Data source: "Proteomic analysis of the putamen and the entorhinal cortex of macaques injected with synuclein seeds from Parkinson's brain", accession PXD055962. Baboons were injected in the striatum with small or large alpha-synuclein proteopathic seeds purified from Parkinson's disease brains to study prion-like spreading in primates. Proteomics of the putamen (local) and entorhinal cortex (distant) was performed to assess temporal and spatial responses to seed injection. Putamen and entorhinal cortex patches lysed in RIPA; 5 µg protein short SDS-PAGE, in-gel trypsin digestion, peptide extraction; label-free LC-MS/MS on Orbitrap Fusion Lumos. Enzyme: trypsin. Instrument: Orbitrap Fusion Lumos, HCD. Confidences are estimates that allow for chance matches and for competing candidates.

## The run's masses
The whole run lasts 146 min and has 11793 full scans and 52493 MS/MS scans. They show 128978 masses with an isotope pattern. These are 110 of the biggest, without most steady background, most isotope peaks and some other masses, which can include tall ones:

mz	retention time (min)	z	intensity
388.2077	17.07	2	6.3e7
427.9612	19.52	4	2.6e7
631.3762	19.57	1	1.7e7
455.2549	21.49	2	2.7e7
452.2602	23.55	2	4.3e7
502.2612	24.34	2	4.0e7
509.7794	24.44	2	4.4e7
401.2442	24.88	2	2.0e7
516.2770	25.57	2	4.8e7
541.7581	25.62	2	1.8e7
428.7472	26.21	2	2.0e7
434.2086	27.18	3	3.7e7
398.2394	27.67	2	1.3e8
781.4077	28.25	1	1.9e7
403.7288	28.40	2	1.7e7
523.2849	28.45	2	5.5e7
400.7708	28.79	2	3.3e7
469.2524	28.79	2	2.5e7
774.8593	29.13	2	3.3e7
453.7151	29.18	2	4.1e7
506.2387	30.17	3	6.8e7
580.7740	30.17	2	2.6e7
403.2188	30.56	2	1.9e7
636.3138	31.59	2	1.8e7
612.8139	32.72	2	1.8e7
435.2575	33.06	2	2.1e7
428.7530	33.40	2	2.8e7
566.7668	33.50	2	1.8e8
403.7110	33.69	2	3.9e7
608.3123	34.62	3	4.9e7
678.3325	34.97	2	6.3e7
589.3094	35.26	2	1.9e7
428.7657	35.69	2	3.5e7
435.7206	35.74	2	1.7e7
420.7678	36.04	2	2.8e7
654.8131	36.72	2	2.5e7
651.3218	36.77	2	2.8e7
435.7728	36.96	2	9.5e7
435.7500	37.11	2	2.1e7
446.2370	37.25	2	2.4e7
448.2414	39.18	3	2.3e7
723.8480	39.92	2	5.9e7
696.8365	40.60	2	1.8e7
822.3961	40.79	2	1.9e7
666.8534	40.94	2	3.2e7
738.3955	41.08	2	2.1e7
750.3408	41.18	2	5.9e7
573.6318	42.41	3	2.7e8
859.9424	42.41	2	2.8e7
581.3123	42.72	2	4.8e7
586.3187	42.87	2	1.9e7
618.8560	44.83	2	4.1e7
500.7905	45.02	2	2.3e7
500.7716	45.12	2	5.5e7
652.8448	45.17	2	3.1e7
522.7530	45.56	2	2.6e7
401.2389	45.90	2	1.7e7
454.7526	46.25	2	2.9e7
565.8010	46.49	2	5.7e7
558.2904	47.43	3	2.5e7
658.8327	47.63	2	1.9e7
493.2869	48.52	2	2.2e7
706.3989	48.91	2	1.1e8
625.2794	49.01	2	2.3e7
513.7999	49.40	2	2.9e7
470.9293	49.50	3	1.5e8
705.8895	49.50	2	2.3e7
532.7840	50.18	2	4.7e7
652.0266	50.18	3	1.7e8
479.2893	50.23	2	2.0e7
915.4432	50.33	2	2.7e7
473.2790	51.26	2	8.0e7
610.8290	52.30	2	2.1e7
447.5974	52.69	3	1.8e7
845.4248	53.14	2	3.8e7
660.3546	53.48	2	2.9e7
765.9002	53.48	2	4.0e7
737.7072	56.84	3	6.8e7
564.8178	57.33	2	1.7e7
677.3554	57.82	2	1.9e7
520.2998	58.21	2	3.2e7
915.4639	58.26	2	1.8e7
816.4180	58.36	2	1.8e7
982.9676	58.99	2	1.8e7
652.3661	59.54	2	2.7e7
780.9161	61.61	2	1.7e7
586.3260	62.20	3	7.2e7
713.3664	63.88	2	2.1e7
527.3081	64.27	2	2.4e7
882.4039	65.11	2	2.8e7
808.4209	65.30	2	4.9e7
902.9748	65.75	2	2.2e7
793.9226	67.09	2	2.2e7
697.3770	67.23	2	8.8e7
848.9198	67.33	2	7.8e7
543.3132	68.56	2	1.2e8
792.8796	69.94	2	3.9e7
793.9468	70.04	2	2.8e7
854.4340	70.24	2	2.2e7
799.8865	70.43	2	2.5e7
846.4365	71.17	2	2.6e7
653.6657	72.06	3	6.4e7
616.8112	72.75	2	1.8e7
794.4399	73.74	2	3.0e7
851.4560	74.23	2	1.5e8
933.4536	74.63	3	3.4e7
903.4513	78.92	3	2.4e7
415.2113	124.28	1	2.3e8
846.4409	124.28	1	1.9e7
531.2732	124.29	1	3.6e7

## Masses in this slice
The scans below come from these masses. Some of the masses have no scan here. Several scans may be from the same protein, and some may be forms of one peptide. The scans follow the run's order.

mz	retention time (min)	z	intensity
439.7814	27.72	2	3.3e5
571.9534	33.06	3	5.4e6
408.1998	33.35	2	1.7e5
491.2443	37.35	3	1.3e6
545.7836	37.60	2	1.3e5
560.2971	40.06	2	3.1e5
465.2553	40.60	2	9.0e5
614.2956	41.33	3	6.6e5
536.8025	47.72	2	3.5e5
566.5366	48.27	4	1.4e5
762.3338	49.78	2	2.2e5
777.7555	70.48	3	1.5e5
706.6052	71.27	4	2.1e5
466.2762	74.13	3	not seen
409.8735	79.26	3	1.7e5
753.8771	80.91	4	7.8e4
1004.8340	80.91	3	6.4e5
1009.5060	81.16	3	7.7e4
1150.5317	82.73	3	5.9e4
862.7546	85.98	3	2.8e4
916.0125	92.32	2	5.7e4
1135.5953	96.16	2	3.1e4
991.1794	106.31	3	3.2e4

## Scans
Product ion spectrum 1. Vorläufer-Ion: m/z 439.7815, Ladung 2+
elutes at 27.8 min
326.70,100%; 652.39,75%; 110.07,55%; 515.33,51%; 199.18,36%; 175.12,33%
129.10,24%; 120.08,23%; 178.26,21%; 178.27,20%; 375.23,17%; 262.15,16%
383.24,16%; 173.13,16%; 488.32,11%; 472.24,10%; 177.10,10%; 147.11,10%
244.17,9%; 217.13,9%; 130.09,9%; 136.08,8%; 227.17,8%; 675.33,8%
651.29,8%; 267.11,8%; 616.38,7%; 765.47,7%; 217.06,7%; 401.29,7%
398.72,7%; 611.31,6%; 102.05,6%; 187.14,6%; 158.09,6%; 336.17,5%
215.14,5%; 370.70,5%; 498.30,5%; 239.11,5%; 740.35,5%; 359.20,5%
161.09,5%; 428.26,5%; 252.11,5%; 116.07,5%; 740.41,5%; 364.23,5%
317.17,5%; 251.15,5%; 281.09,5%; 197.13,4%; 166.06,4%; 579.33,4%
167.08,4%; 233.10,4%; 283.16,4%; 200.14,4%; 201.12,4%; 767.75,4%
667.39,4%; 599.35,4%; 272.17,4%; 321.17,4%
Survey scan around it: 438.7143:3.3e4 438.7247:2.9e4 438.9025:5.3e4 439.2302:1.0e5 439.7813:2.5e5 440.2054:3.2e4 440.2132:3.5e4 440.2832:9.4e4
Sequence: IIHNLIR
Conf.: good
Protein: LanC-like protein 2 (LANCL2, A0A096NW13, Papio anubis)
Fragment ions: y1 at 175.12 | y3 at 401.29 | y4 at 515.33 | y5 at 652.39 | y5++ at 326.70 | y6 at 765.47 | y6++ at 383.24 | b2 at 227.17 | b3 at 364.23 | y1-NH3 at 158.09 | y4-NH3 at 498.30 | a2 at 199.18 | int(IH) at 251.15 | int(HN) at 252.11 | Imm-H at 110.07

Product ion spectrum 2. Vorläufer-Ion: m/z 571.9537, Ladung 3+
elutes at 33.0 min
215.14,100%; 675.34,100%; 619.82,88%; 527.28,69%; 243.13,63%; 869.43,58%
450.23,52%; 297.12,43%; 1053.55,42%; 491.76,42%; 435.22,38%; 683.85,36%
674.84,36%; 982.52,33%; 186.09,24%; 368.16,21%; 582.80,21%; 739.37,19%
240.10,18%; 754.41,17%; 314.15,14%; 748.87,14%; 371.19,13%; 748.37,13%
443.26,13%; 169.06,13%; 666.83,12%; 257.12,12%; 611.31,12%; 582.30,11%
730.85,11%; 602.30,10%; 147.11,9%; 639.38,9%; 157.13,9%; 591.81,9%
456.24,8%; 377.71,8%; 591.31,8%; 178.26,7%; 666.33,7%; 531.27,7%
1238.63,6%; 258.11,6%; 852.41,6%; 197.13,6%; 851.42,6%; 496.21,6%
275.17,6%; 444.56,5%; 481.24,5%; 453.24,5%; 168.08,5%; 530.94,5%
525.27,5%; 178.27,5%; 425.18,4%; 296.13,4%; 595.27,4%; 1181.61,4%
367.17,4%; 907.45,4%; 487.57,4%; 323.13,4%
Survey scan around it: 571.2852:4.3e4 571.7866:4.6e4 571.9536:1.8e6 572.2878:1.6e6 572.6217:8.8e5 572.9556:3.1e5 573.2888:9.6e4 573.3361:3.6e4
Sequence: none found

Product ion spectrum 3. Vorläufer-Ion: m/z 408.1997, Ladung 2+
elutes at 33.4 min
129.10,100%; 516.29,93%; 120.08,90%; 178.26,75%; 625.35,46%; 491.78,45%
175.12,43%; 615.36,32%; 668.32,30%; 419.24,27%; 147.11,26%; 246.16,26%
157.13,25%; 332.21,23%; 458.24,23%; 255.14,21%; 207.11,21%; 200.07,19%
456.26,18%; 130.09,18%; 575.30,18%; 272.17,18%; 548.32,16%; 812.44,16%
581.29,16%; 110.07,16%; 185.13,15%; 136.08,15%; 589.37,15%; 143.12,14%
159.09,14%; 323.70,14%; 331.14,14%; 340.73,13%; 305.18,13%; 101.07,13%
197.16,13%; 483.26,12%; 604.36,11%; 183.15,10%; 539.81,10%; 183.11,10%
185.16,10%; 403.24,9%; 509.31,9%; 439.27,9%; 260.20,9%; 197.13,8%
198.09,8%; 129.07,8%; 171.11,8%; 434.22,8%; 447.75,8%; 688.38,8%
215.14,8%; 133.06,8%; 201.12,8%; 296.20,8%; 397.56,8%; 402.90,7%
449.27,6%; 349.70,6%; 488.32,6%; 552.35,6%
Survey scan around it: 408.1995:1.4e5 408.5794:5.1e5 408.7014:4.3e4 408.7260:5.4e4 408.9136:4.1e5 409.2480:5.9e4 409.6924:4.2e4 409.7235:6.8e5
Sequence: FSFEGTK
Conf.: firm
Protein: Solute carrier family 7 member 5 (SLC7A5, A0A096N2R0, Papio anubis)
Fragment ions: y1 at 147.11 | y3 at 305.18 | y4 at 434.22 | y5 at 581.29 | y6 at 668.32 | y1-H2O at 129.10 | y1-NH3 at 130.09 | a2 at 207.11 | Imm-F at 120.08

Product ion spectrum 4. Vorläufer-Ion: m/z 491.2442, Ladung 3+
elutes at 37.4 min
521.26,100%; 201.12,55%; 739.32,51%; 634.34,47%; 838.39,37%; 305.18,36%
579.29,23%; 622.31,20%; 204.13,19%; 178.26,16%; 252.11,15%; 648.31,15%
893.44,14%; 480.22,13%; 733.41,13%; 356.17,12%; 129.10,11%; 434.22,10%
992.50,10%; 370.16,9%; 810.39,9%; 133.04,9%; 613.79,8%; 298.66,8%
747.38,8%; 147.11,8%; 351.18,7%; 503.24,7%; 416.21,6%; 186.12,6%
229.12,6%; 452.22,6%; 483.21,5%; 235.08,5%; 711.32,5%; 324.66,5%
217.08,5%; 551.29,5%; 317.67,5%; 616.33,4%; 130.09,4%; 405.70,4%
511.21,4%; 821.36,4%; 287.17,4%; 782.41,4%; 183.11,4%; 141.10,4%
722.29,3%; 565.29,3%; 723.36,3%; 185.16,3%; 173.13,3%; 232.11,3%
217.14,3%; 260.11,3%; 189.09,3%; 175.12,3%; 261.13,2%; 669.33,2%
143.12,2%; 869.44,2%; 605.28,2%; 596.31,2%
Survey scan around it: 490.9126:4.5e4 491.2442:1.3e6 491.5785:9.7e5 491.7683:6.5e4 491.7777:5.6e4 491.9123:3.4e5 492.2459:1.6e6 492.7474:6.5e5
Sequence: DLNHVC(cam)VISETGK
Conf.: firm
Protein: Hypoxanthine phosphoribosyltransferase (HPRT1, A0A2I3N9E6, Papio anubis)
Fragment ions: y1 at 147.11 | y2 at 204.13 | y3 at 305.18 | y4 at 434.22 | y5 at 521.26 | y5++ at 261.13 | y6 at 634.34 | y6++ at 317.67 | y7 at 733.41 | y8 at 893.44 | y9 at 992.50 | y10++ at 565.29 | y11++ at 622.31 | b2 at 229.12 | b4 at 480.22 | b5 at 579.29 | b6 at 739.32 | b6++ at 370.16 | b7 at 838.39 | y1-H2O at 129.10 | y1-NH3 at 130.09 | y2-H2O at 186.12 | y3-H2O at 287.17 | y4-H2O at 416.21 | y5-H2O at 503.24 | y6-H2O at 616.33 | y11-NH3++ at 613.79 | b6-NH3 at 722.29 | b7-NH3 at 821.36 | a2 at 201.12 | a4 at 452.22 | a5 at 551.29 | a6 at 711.32 | a7 at 810.39 | int(SE-CO) at 189.09 | int(SE) at 217.08 | int(VC(cam)-CO) at 232.11 | int(NH) at 252.11 | int(VC(cam)) at 260.11 | int(NHV) at 351.18 | int(NHVC(cam)) at 511.21 | Imm-C(cam) at 133.04

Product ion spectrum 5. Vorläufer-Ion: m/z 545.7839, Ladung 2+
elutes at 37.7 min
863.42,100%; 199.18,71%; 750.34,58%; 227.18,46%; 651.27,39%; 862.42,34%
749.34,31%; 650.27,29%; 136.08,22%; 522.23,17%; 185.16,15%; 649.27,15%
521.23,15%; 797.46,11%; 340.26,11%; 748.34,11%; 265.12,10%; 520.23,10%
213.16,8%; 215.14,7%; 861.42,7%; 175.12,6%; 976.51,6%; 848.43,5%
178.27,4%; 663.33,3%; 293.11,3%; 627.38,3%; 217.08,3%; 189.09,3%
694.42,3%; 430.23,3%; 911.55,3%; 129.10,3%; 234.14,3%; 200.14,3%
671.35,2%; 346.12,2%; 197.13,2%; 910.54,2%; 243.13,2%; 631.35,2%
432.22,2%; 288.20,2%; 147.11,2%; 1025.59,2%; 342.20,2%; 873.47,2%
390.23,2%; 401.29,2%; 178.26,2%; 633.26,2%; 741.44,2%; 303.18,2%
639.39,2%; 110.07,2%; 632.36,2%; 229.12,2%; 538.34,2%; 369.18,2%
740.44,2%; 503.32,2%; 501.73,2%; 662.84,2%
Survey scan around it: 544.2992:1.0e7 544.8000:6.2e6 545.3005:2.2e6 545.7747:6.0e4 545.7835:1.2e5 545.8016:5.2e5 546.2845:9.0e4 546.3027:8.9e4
Sequence: ELSEELGVSK
Conf.: good
Protein: EPM2A interacting protein 1 (EPM2AIP1, A0A096N9X5, Papio anubis)
Fragment ions: y1 at 147.11 | y2 at 234.14 | y4 at 390.23 | y5 at 503.32 | y6 at 632.36 | y8 at 848.43 | b2 at 243.13 | y1-H2O at 129.10 | a2 at 215.14
Another precursor seems to contribute: YEDSNNLGTTHLLR (3+, m/z 544.94): y1 at 175.12 | y2 at 288.20 | b2 at 293.11 | y3 at 401.29 | y4 at 538.34 | y5 at 639.39 | y6 at 740.44 | y7 at 797.46 | y8 at 910.54

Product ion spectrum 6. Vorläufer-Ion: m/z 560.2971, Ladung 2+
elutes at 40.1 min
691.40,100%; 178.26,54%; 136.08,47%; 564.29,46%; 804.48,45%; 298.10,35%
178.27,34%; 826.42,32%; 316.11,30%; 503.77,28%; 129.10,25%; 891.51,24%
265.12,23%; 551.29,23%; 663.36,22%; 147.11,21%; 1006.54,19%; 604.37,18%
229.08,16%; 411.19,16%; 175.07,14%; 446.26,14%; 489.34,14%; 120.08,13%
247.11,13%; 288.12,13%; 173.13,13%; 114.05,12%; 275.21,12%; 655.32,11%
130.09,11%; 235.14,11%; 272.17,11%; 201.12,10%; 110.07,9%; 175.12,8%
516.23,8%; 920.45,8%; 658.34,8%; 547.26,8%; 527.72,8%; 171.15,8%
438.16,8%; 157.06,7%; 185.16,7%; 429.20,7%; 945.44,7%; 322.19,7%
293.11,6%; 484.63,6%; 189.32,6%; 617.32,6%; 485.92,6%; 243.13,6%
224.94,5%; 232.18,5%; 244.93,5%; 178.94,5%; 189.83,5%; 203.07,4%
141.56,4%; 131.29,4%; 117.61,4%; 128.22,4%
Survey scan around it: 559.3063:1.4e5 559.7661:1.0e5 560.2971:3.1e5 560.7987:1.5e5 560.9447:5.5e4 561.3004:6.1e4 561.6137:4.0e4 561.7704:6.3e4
Sequence: (ac)-ADSLSDTLKK
Conf.: firm
Protein: a variant or close relative of Rap1 GTPase-GDP dissociation stimulator 1 (RAP1GDS1, A0A096N2B1, Papio anubis)
Fragment ions: y1 at 147.11 | y2 at 275.21 | y4 at 489.34 | y5 at 604.37 | y6 at 691.40 | y7 at 804.48 | y8 at 891.51 | y8++ at 446.26 | y9 at 1006.54 | y9++ at 503.77 | b1 at 114.05 | b2 at 229.08 | b3 at 316.11 | b4 at 429.20 | b5 at 516.23 | y1-H2O at 129.10 | y1-NH3 at 130.09 | b3-H2O at 298.10 | b4-H2O at 411.19 | a3 at 288.12 | p-H2O++ at 551.29 | int(SL-CO) at 173.13 | int(DS-CO) at 175.07 | int(SL) at 201.12 | int(DS) at 203.07

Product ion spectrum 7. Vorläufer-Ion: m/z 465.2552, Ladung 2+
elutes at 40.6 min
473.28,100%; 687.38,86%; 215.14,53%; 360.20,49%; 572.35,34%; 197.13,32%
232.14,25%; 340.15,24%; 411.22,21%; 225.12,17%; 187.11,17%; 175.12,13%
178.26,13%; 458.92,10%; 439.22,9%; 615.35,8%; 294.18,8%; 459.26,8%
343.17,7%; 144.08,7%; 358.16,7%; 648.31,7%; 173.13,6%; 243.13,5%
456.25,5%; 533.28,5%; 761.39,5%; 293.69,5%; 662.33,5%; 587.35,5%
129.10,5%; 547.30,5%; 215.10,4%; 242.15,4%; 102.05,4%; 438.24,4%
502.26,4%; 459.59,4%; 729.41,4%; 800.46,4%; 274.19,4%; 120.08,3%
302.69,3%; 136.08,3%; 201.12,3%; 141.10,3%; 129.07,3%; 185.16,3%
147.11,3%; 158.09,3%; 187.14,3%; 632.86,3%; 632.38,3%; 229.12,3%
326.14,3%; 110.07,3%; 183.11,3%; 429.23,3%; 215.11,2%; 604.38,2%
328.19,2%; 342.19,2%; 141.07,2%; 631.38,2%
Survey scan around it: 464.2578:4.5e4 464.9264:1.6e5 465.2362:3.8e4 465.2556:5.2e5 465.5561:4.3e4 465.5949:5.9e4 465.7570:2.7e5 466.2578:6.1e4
Sequence: ELDVLQGR
Conf.: firm
Protein: Neuronal pentraxin receptor (NPTXR, A0A096NK41, Papio anubis)
Fragment ions: y1 at 175.12 | y2 at 232.14 | y3 at 360.20 | y4 at 473.28 | y5 at 572.35 | y6 at 687.38 | y7 at 800.46 | b2 at 243.13 | b3 at 358.16 | y1-NH3 at 158.09 | y2-NH3 at 215.11 | y3-H2O at 342.19 | y3-NH3 at 343.17 | b2-H2O at 225.12 | b3-H2O at 340.15 | b4-H2O at 439.22 | a1 at 102.05 | a2 at 215.14 | int(DV-CO) at 187.11 | int(LD-CO) at 201.12 | int(DV) at 215.10 | int(LD) at 229.12 | int(LQ) at 242.15 | int(LDV) at 328.19

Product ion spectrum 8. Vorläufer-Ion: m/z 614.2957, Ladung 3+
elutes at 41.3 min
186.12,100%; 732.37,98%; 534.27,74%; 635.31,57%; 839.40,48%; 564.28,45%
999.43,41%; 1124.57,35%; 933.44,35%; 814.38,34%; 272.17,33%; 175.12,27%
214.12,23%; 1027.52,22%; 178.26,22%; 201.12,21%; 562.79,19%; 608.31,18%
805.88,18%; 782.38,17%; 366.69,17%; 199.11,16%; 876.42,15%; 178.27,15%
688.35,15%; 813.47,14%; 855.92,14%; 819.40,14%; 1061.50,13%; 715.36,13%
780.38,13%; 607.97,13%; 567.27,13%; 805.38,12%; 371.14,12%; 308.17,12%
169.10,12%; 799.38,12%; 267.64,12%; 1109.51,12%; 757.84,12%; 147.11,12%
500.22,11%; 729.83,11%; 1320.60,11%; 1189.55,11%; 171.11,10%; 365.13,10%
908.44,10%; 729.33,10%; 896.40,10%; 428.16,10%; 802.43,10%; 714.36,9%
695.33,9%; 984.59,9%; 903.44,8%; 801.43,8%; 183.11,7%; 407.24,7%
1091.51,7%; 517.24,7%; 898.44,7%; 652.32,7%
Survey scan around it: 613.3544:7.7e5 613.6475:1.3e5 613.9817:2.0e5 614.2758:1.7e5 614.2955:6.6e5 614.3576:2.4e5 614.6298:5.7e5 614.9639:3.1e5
Sequence: NVLGHMQQGGSPTPFDR
Conf.: firm
Protein: ATP-dependent 6-phosphofructokinase (PFKM, A0A096N5N7, Papio anubis)
Fragment ions: y1 at 175.12 | y4 at 534.27 | y4++ at 267.64 | y5 at 635.31 | y6 at 732.37 | y6++ at 366.69 | y7 at 819.40 | y8 at 876.42 | y9 at 933.44 | y10 at 1061.50 | y11 at 1189.55 | y12 at 1320.60 | y13++ at 729.33 | y14++ at 757.84 | y15++ at 814.38 | b2 at 214.12 | b6 at 652.32 | b7 at 780.38 | b8 at 908.44 | b11 at 1109.51 | y4-NH3 at 517.24 | y6-H2O at 714.36 | y15-H2O++ at 805.38 | y15-NH3++ at 805.88 | b11-H2O at 1091.51 | a2 at 186.12 | int(LG) at 171.11 | int(PT) at 199.11 | int(LGH) at 308.17 | int(VLGH) at 407.24 | y13++ M+1 at 729.83

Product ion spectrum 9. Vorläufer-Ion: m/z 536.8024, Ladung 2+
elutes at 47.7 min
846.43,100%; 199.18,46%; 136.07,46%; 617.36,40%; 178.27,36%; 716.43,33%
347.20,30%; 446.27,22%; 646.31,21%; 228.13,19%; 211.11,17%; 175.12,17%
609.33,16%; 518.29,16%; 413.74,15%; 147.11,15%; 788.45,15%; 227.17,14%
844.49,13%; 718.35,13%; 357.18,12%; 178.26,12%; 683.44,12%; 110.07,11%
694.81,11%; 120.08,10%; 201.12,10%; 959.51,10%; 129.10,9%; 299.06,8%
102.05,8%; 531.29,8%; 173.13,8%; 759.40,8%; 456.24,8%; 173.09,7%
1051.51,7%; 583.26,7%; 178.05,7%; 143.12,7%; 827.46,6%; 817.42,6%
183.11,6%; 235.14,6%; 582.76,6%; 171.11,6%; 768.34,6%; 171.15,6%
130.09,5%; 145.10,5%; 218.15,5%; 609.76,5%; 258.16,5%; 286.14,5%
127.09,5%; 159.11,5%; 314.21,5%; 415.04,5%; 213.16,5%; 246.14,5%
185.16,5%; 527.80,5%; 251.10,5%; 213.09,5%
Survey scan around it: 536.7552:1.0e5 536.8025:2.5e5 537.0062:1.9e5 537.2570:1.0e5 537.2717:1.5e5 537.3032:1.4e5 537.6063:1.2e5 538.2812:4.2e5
Sequence: ILSIDENLR
Conf.: firm
Protein: EPM2A interacting protein 1 (EPM2AIP1, A0A096N9X5, Papio anubis)
Fragment ions: y1 at 175.12 | y4 at 531.29 | y5 at 646.31 | y6 at 759.40 | y7 at 846.43 | y8 at 959.51 | b2 at 227.17 | b3 at 314.21 | a2 at 199.18 | p-H2O++ at 527.80 | int(ENL) at 357.18 | Imm-E at 102.05
Another precursor seems to contribute: VADPDHDHTGFLTEYVATR (4+, m/z 536.76): b2 at 171.11 | b3 at 286.14 | y3 at 347.20 | y4 at 446.27 | y5 at 609.33

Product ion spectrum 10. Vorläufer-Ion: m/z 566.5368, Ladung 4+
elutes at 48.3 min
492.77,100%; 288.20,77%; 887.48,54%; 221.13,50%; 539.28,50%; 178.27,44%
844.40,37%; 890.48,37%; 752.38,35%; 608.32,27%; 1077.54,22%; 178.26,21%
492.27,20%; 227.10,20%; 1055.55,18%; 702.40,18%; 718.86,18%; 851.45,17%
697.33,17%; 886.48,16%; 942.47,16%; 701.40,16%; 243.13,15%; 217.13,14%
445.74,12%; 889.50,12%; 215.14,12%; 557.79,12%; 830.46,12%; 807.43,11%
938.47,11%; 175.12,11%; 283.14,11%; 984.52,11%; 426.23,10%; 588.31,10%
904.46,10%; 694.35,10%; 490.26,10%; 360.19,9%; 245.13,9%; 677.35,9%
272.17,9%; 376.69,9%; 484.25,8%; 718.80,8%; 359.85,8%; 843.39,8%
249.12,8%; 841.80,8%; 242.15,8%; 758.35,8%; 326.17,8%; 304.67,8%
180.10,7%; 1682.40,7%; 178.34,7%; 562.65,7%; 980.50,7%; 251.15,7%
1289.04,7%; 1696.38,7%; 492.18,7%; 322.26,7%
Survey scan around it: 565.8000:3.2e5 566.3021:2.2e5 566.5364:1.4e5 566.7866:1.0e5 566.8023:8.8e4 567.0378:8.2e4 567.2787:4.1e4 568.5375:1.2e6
Sequence: TFTGEHVVALMPEVGSPQHAR
Conf.: good
Protein: a variant or close relative of Ganglioside induced differentiation associated protein 1 like 1 (GDAP1L1, A0A096NXA4, Papio anubis)
Fragment ions: y1 at 175.12 | y5 at 608.32 | y5++ at 304.67 | y7 at 752.38 | y7++ at 376.69 | y8 at 851.45 | y8++ at 426.23 | y9 at 980.50 | y10 at 1077.54 | y10++ at 539.28 | y10+++ at 359.85 | b2 at 249.12 | b9 at 942.47 | b10 at 1055.55 | y6-H2O at 677.35 | a2 at 221.13 | int(PEV) at 326.17 | y10+++ M+1 at 360.19
Another precursor seems to contribute: FPGQLNADLR (2+, m/z 565.80): b2 at 245.13 | y2 at 288.20 | y5 at 588.31 | y6 at 701.40 | b8 at 843.39 | y8 at 886.48

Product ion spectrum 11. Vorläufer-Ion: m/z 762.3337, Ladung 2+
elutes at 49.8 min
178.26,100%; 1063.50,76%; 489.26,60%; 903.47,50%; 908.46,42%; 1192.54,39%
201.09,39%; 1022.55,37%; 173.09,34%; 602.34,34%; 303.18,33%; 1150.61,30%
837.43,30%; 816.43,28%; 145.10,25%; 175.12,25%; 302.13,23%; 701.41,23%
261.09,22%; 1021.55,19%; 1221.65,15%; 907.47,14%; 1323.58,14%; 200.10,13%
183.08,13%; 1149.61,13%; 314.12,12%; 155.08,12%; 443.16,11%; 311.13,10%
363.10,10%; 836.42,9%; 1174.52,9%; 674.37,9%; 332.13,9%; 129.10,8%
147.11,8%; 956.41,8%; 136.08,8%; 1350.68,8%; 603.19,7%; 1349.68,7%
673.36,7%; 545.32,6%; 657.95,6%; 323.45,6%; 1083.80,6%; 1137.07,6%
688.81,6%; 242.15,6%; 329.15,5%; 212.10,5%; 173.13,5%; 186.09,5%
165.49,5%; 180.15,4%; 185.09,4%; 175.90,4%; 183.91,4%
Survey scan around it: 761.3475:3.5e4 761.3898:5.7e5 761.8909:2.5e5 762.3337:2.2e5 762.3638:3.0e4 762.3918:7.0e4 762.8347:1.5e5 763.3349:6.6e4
Sequence: EAMEC(cam)SDVIWQR
Conf.: firm
Protein: LanC-like protein 2 (LANCL2, A0A096NW13, Papio anubis)
Fragment ions: y1 at 175.12 | y2 at 303.18 | y3 at 489.26 | y4 at 602.34 | y5 at 701.41 | y6 at 816.43 | y7 at 903.47 | y8 at 1063.50 | y9 at 1192.54 | y10 at 1323.58 | b2 at 201.09 | b3 at 332.13 | y9-H2O at 1174.52 | y11-H2O++ at 688.81 | b2-H2O at 183.08 | b3-H2O at 314.12 | b4-H2O at 443.16 | b5-H2O at 603.19 | a2 at 173.09 | int(ME) at 261.09 | int(C(cam)SD) at 363.10
Another precursor seems to contribute: TAEAQLAYELQGAR (2+, m/z 760.89): b3 at 302.13 | y6 at 673.36 | y7 at 836.42 | y8 at 907.47

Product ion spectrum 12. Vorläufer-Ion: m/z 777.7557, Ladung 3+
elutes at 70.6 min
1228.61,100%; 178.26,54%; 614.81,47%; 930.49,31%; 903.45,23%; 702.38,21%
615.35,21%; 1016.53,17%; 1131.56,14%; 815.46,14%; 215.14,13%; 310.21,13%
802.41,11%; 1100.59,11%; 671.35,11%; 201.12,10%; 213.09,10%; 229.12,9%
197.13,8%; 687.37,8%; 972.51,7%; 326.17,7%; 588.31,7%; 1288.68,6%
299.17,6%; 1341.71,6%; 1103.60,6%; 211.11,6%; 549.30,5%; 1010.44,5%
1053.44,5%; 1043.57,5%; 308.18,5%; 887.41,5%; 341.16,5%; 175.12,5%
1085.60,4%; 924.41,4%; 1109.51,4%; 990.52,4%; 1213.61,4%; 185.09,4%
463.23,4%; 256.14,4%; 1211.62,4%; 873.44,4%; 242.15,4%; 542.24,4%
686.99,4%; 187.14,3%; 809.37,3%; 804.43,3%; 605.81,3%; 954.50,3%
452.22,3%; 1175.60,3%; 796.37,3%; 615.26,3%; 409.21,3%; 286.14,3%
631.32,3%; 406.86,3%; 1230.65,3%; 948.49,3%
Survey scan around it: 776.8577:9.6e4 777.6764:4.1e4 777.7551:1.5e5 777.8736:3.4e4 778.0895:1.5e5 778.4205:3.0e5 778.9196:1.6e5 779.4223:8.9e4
Sequence: EVLPEHVSVLQGIDLSPEITR
Conf.: firm
Protein: EPM2A interacting protein 1 (EPM2AIP1, A0A096N9X5, Papio anubis)
Fragment ions: y1 at 175.12 | y5 at 615.35 | y5++ at 308.18 | y6 at 702.38 | y7 at 815.46 | y8 at 930.49 | y9 at 1043.57 | y10 at 1100.59 | b2 at 229.12 | b7 at 804.43 | b9 at 990.52 | b10 at 1103.60 | b12 at 1288.68 | y5-H2O++ at 299.17 | y11-NH3 at 1211.62 | b2-H2O at 211.11 | b8-H2O at 873.44 | b9-H2O at 972.51 | b10-H2O at 1085.60 | a2 at 201.12 | int(GID) at 286.14 | int(VLP) at 310.21 | int(PEHV) at 463.23
Another precursor seems to contribute: ITIPDLTDVNAIDR (2+, m/z 778.42): b2 at 215.14 | y5 at 588.31 | y6 at 687.37 | y7 at 802.41 | y8 at 903.45 | y9 at 1016.53 | y10 at 1131.56 | y11 at 1228.61

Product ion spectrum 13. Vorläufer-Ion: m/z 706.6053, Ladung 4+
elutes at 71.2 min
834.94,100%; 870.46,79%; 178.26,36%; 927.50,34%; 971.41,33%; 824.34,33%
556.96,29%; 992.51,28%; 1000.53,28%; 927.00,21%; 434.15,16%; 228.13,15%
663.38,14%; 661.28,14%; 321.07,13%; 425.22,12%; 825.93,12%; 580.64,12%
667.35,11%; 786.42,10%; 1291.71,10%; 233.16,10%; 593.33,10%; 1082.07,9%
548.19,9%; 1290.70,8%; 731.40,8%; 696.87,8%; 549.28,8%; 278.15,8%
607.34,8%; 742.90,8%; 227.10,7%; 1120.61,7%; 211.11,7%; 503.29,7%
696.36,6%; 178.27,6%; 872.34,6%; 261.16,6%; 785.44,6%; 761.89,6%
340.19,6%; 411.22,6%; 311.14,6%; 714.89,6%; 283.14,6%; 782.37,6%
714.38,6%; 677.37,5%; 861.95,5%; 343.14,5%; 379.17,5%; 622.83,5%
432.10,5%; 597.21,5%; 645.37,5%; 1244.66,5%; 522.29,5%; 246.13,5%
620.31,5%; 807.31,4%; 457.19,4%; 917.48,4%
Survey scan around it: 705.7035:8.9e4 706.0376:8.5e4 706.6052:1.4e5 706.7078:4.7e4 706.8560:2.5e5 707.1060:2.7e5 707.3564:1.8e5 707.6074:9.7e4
Sequence: VQC(cam)C(cam)LYFIAPSGHGLKPLDIEFMK
Conf.: firm
Protein: Septin (SEPTIN7, A0A2I3LIJ2, Papio anubis)
Fragment ions: y2 at 278.15 | y3 at 425.22 | y5 at 667.35 | y6 at 782.37 | y8 at 992.51 | y9 at 1120.61 | y11 at 1290.70 | y12++ at 714.38 | y13++ at 742.90 | y14++ at 786.42 | y15++ at 834.94 | y15+++ at 556.96 | y16++ at 870.46 | y16+++ at 580.64 | y17++ at 927.00 | y18++ at 1000.53 | y19++ at 1082.07 | b2 at 228.13 | b4 at 548.19 | b5 at 661.28 | b6 at 824.34 | b7 at 971.41 | y15-H2O++ at 825.93 | y16-NH3++ at 861.95 | b2-NH3 at 211.11 | b6-NH3 at 807.31 | int(FI-CO) at 233.16 | int(FI) at 261.16 | int(YF-CO) at 283.14 | int(YF) at 311.14 | int(C(cam)C(cam)) at 321.07 | int(PSGH) at 379.17 | int(C(cam)C(cam)L) at 434.15 | int(PSGHGL) at 549.28 | int(C(cam)C(cam)LY) at 597.21 | y12++ M+1 at 714.89 | y17++ M+1 at 927.50 | y11 M+1 at 1291.71

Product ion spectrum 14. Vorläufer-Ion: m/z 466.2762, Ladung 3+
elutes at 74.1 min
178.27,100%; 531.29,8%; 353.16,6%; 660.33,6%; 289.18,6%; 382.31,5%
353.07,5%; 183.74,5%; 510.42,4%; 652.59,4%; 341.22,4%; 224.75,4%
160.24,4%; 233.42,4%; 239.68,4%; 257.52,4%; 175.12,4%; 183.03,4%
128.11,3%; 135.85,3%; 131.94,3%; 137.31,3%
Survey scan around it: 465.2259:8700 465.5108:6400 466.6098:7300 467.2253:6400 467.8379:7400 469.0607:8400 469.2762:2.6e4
Sequence: LNIIIVAEGAIDR
Conf.: good
Protein: ATP-dependent 6-phosphofructokinase (PFKM, A0A096N5N7, Papio anubis)
Fragment ions: y1 at 175.12 | y5 at 531.29 | y6 at 660.33 | b3 at 341.22

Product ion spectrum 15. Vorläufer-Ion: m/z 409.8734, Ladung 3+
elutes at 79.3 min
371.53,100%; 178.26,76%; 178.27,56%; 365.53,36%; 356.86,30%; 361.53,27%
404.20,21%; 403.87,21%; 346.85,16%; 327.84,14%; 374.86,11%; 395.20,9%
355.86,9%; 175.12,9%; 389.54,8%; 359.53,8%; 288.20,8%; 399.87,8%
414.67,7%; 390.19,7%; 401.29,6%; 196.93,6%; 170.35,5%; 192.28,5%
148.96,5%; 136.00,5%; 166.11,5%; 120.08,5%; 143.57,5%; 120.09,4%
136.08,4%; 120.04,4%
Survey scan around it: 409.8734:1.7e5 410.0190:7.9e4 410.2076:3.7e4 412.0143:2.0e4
Sequence: unidentified

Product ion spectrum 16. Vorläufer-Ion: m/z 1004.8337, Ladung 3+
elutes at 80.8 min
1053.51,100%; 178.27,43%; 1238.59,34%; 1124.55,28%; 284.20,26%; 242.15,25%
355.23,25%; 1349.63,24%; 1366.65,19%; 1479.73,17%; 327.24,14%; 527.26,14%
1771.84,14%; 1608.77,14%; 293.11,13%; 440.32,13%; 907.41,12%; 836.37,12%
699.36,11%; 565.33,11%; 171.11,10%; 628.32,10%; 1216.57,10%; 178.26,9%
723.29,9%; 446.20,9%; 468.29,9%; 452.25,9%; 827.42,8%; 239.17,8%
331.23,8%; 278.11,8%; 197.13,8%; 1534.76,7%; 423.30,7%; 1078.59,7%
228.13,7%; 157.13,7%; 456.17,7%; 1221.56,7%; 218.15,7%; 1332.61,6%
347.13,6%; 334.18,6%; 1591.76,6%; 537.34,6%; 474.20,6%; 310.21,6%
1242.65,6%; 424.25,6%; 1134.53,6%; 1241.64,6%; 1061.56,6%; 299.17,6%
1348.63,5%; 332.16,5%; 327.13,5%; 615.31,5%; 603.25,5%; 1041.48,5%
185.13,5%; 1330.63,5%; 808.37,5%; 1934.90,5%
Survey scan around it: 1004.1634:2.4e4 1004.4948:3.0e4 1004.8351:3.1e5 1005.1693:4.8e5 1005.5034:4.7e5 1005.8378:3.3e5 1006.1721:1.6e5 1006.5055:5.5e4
Sequence: LGLALNYSVFYYEIQNAPEQAC(cam)HLAK
Conf.: firm
Protein: Tyrosine 3-monooxygenase/tryptophan 5-monooxygenase activation protein gamma (YWHAG, A0A096NJN7, Papio anubis)
Fragment ions: y2 at 218.15 | y3 at 331.23 | y4 at 468.29 | y5 at 628.32 | y6 at 699.36 | y7 at 827.42 | y9 at 1053.51 | y9++ at 527.26 | y10 at 1124.55 | y11 at 1238.59 | y12 at 1366.65 | y13 at 1479.73 | y14 at 1608.77 | y15 at 1771.84 | y16 at 1934.90 | y17++ at 1041.48 | y19++ at 1134.53 | b2 at 171.11 | b3 at 284.20 | b4 at 355.23 | b10 at 1078.59 | y11-NH3 at 1221.56 | y12-H2O at 1348.63 | y12-NH3 at 1349.63 | y14-NH3 at 1591.76 | b6-NH3 at 565.33 | b10-NH3 at 1061.56 | a4 at 327.24 | int(LA-CO) at 157.13 | int(LA) at 185.13 | int(LN) at 228.13 | int(IQ) at 242.15 | int(NY) at 278.11 | int(YE) at 293.11 | int(ALN) at 299.17 | int(YY) at 327.13 | int(SVF) at 334.18 | int(YYE) at 456.17 | int(FYY) at 474.20 | int(FYYE) at 603.25 | int(PEQAC(cam)H) at 723.29

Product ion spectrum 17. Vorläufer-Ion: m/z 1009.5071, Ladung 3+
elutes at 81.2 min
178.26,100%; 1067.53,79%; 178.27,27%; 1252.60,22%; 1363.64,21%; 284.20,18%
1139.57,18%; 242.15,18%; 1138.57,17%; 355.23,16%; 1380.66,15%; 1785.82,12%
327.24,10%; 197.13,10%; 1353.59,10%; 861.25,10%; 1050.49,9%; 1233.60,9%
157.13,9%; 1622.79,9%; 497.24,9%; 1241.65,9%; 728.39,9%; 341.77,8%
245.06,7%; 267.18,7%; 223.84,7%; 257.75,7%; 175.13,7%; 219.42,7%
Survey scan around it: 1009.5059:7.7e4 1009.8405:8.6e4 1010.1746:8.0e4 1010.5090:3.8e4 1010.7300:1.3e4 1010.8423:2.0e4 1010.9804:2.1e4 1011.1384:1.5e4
Sequence: LGLALNYSVFYYEIQNAPE(me)QAC(cam)HLAK
Conf.: speculative
Protein: Tyrosine 3-monooxygenase/tryptophan 5-monooxygenase activation protein gamma (YWHAG, A0A096NJN7, Papio anubis), if the peptide is right
Fragment ions: y9 at 1067.53 | y10 at 1138.57 | y11 at 1252.60 | y12 at 1380.66 | y14 at 1622.79 | b3 at 284.20 | b4 at 355.23 | b11 at 1241.65 | y9-NH3 at 1050.49 | y12-NH3 at 1363.64 | a4 at 327.24 | int(IQ) at 242.15 | int(YSVF) at 497.24 | y10 M+1 at 1139.57

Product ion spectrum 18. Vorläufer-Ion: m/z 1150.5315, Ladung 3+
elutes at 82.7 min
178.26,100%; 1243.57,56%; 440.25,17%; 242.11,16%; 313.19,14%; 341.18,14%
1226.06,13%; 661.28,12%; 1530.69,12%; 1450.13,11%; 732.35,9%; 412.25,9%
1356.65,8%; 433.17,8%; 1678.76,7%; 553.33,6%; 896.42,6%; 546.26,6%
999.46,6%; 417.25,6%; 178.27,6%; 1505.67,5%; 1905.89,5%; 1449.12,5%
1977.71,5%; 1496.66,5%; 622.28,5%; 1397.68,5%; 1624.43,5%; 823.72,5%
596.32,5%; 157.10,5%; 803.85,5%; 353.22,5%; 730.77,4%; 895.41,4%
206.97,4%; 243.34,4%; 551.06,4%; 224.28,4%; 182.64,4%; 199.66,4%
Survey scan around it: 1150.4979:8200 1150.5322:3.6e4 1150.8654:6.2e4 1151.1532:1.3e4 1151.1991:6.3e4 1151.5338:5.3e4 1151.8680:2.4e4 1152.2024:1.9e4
Sequence: SPGVVISDDEPGYDLDLFC(pam)IPNHYAEDLER
Conf.: tentative
Protein: Hypoxanthine phosphoribosyltransferase (HPRT1, A0A2I3N9E6, Papio anubis), if the peptide is right
Fragment ions: y3 at 417.25 | y6 at 732.35 | y7 at 895.41 | y10 at 1243.57 | y10++ at 622.28 | y11 at 1356.65 | y12 at 1530.69 | y15 at 1905.89 | y20++ at 1226.06 | y24++ at 1449.12 | y25++ at 1505.67 | b3 at 242.11 | b4 at 341.18 | b5 at 440.25 | b6 at 553.33 | b10 at 999.46 | y25-H2O++ at 1496.66 | a2 at 157.10 | a4 at 313.19 | a5 at 412.25 | int(PGVV) at 353.22 | int(PGYD) at 433.17 | int(PGYDL) at 546.26 | int(PGYDLD) at 661.28

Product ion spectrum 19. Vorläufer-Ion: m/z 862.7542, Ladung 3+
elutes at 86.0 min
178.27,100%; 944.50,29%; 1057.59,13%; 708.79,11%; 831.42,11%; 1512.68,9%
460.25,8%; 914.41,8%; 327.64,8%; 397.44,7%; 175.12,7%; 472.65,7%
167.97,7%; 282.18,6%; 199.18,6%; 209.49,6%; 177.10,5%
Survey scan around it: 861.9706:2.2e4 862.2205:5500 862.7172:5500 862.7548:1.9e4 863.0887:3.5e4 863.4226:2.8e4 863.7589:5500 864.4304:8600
Sequence: RDTM(ox)ADGPWDSPALILELEDAVR
Conf.: good
Protein: Neuronal pentraxin receptor (NPTXR, A0A096NK41, Papio anubis)
Fragment ions: y1 at 175.12 | y4 at 460.25 | y7 at 831.42 | y8 at 944.50 | y9 at 1057.59 | b13++ at 708.79 | int(PAL) at 282.18

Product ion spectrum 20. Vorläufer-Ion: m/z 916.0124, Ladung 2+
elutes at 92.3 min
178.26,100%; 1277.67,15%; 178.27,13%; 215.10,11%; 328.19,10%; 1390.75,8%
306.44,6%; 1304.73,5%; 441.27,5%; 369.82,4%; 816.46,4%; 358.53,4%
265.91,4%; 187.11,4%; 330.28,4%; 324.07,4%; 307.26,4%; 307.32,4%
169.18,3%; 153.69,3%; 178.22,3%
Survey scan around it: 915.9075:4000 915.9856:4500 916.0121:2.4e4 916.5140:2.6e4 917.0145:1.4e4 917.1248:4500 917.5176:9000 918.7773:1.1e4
Sequence: DVLILGGGDGGILYEIVK
Conf.: tentative
Protein: Spermine synthase (SMS, A0A096N445, Papio anubis), if the peptide is right
Fragment ions: y13 at 1277.67 | y14 at 1390.75 | b2 at 215.10 | b3 at 328.19 | b4 at 441.27 | a2 at 187.11

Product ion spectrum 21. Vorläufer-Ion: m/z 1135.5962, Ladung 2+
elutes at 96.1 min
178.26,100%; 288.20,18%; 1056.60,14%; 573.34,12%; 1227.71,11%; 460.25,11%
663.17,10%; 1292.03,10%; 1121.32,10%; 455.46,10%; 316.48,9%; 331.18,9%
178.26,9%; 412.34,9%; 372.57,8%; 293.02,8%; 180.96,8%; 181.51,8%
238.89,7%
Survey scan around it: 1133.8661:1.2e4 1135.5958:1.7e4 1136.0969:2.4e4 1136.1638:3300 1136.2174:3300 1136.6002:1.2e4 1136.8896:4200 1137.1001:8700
Sequence: VLNTGSDVEEAVADALLLGDIR
Conf.: tentative
Protein: CLIP-associating protein 1 (CLASP2, A0A2I3MS40, Papio anubis), if the peptide is right
Fragment ions: y2 at 288.20 | y4 at 460.25 | y5 at 573.34 | y10 at 1056.60

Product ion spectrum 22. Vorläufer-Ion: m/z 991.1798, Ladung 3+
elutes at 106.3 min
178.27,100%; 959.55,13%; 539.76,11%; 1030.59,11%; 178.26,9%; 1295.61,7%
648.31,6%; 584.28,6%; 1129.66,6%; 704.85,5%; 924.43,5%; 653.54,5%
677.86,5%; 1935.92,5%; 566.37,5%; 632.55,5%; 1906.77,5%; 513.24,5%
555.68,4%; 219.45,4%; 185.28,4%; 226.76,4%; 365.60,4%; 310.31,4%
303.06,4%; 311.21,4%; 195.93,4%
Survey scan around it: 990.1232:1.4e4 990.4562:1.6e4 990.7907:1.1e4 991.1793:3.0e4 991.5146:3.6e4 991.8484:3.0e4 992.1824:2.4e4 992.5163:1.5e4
Sequence: APEGEETPLTAAQLFSEAVAPLIVQDFK
Conf.: tentative
Protein: Mitochondrial ribosomal protein L41 (A0A8I5NFE7, Papio anubis), if the peptide is right
Fragment ions: y8 at 959.55 | y9 at 1030.59 | y10 at 1129.66 | b9 at 924.43 | b13 at 1295.61

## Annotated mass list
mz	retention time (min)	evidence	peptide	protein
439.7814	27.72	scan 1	IIHNLIR	LANCL2
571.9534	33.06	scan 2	unlabelled	-
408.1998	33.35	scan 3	FSFEGTK	SLC7A5
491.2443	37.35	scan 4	DLNHVC(cam)VISETGK	HPRT1
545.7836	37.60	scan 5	ELSEELGVSK	EPM2AIP1
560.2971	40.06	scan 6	(ac)-ADSLSDTLKK	a variant or close relative of RAP1GDS1
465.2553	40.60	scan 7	ELDVLQGR	NPTXR
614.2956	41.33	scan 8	NVLGHMQQGGSPTPFDR	PFKM
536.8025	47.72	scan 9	ILSIDENLR	EPM2AIP1
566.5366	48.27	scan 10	TFTGEHVVALMPEVGSPQHAR	a variant or close relative of GDAP1L1
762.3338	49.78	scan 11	EAMEC(cam)SDVIWQR	LANCL2
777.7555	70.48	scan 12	EVLPEHVSVLQGIDLSPEITR	EPM2AIP1
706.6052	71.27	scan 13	VQC(cam)C(cam)LYFIAPSGHGLKPLDIEFMK	SEPTIN7
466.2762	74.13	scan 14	LNIIIVAEGAIDR	PFKM
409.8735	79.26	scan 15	unlabelled	-
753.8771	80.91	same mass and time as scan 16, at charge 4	LGLALNYSVFYYEIQNAPEQAC(cam)HLAK	YWHAG
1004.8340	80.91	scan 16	LGLALNYSVFYYEIQNAPEQAC(cam)HLAK	YWHAG
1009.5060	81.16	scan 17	LGLALNYSVFYYEIQNAPE(me)QAC(cam)HLAK (only a guess)	YWHAG, if the peptide is right
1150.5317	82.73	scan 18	SPGVVISDDEPGYDLDLFC(pam)IPNHYAEDLER (only a guess)	HPRT1, if the peptide is right
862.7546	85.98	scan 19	RDTM(ox)ADGPWDSPALILELEDAVR	NPTXR
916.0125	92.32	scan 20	DVLILGGGDGGILYEIVK (uncertain)	SMS, if the peptide is right
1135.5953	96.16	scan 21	VLNTGSDVEEAVADALLLGDIR (uncertain)	CLASP2, if the peptide is right
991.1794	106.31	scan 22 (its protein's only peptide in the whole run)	APEGEETPLTAAQLFSEAVAPLIVQDFK (uncertain)	Mitochondrial ribosomal protein L41 (A0A8I5NFE7), if the peptide is right (rests on one peptide)

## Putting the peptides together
- Scans 1 and 11: 2 peptides of LanC-like protein 2 (LANCL2, A0A096NW13, Papio anubis). These scans cover residues 69-75 and 346-357 of its 450 residues.
- Scans 5, 9 and 12: 3 peptides of EPM2A interacting protein 1 (EPM2AIP1, A0A096N9X5, Papio anubis). These scans cover residues 131-151, 154-162 and 393-402 of its 607 residues.
- Scans 7 and 19: 2 peptides of Neuronal pentraxin receptor (NPTXR, A0A096NK41, Papio anubis). These scans cover residues 176-198 and 270-277 of its 500 residues.
- Scans 8 and 14: 2 peptides of ATP-dependent 6-phosphofructokinase (PFKM, A0A096N5N7, Papio anubis). These scans cover residues 328-340 and 728-744 of its 851 residues.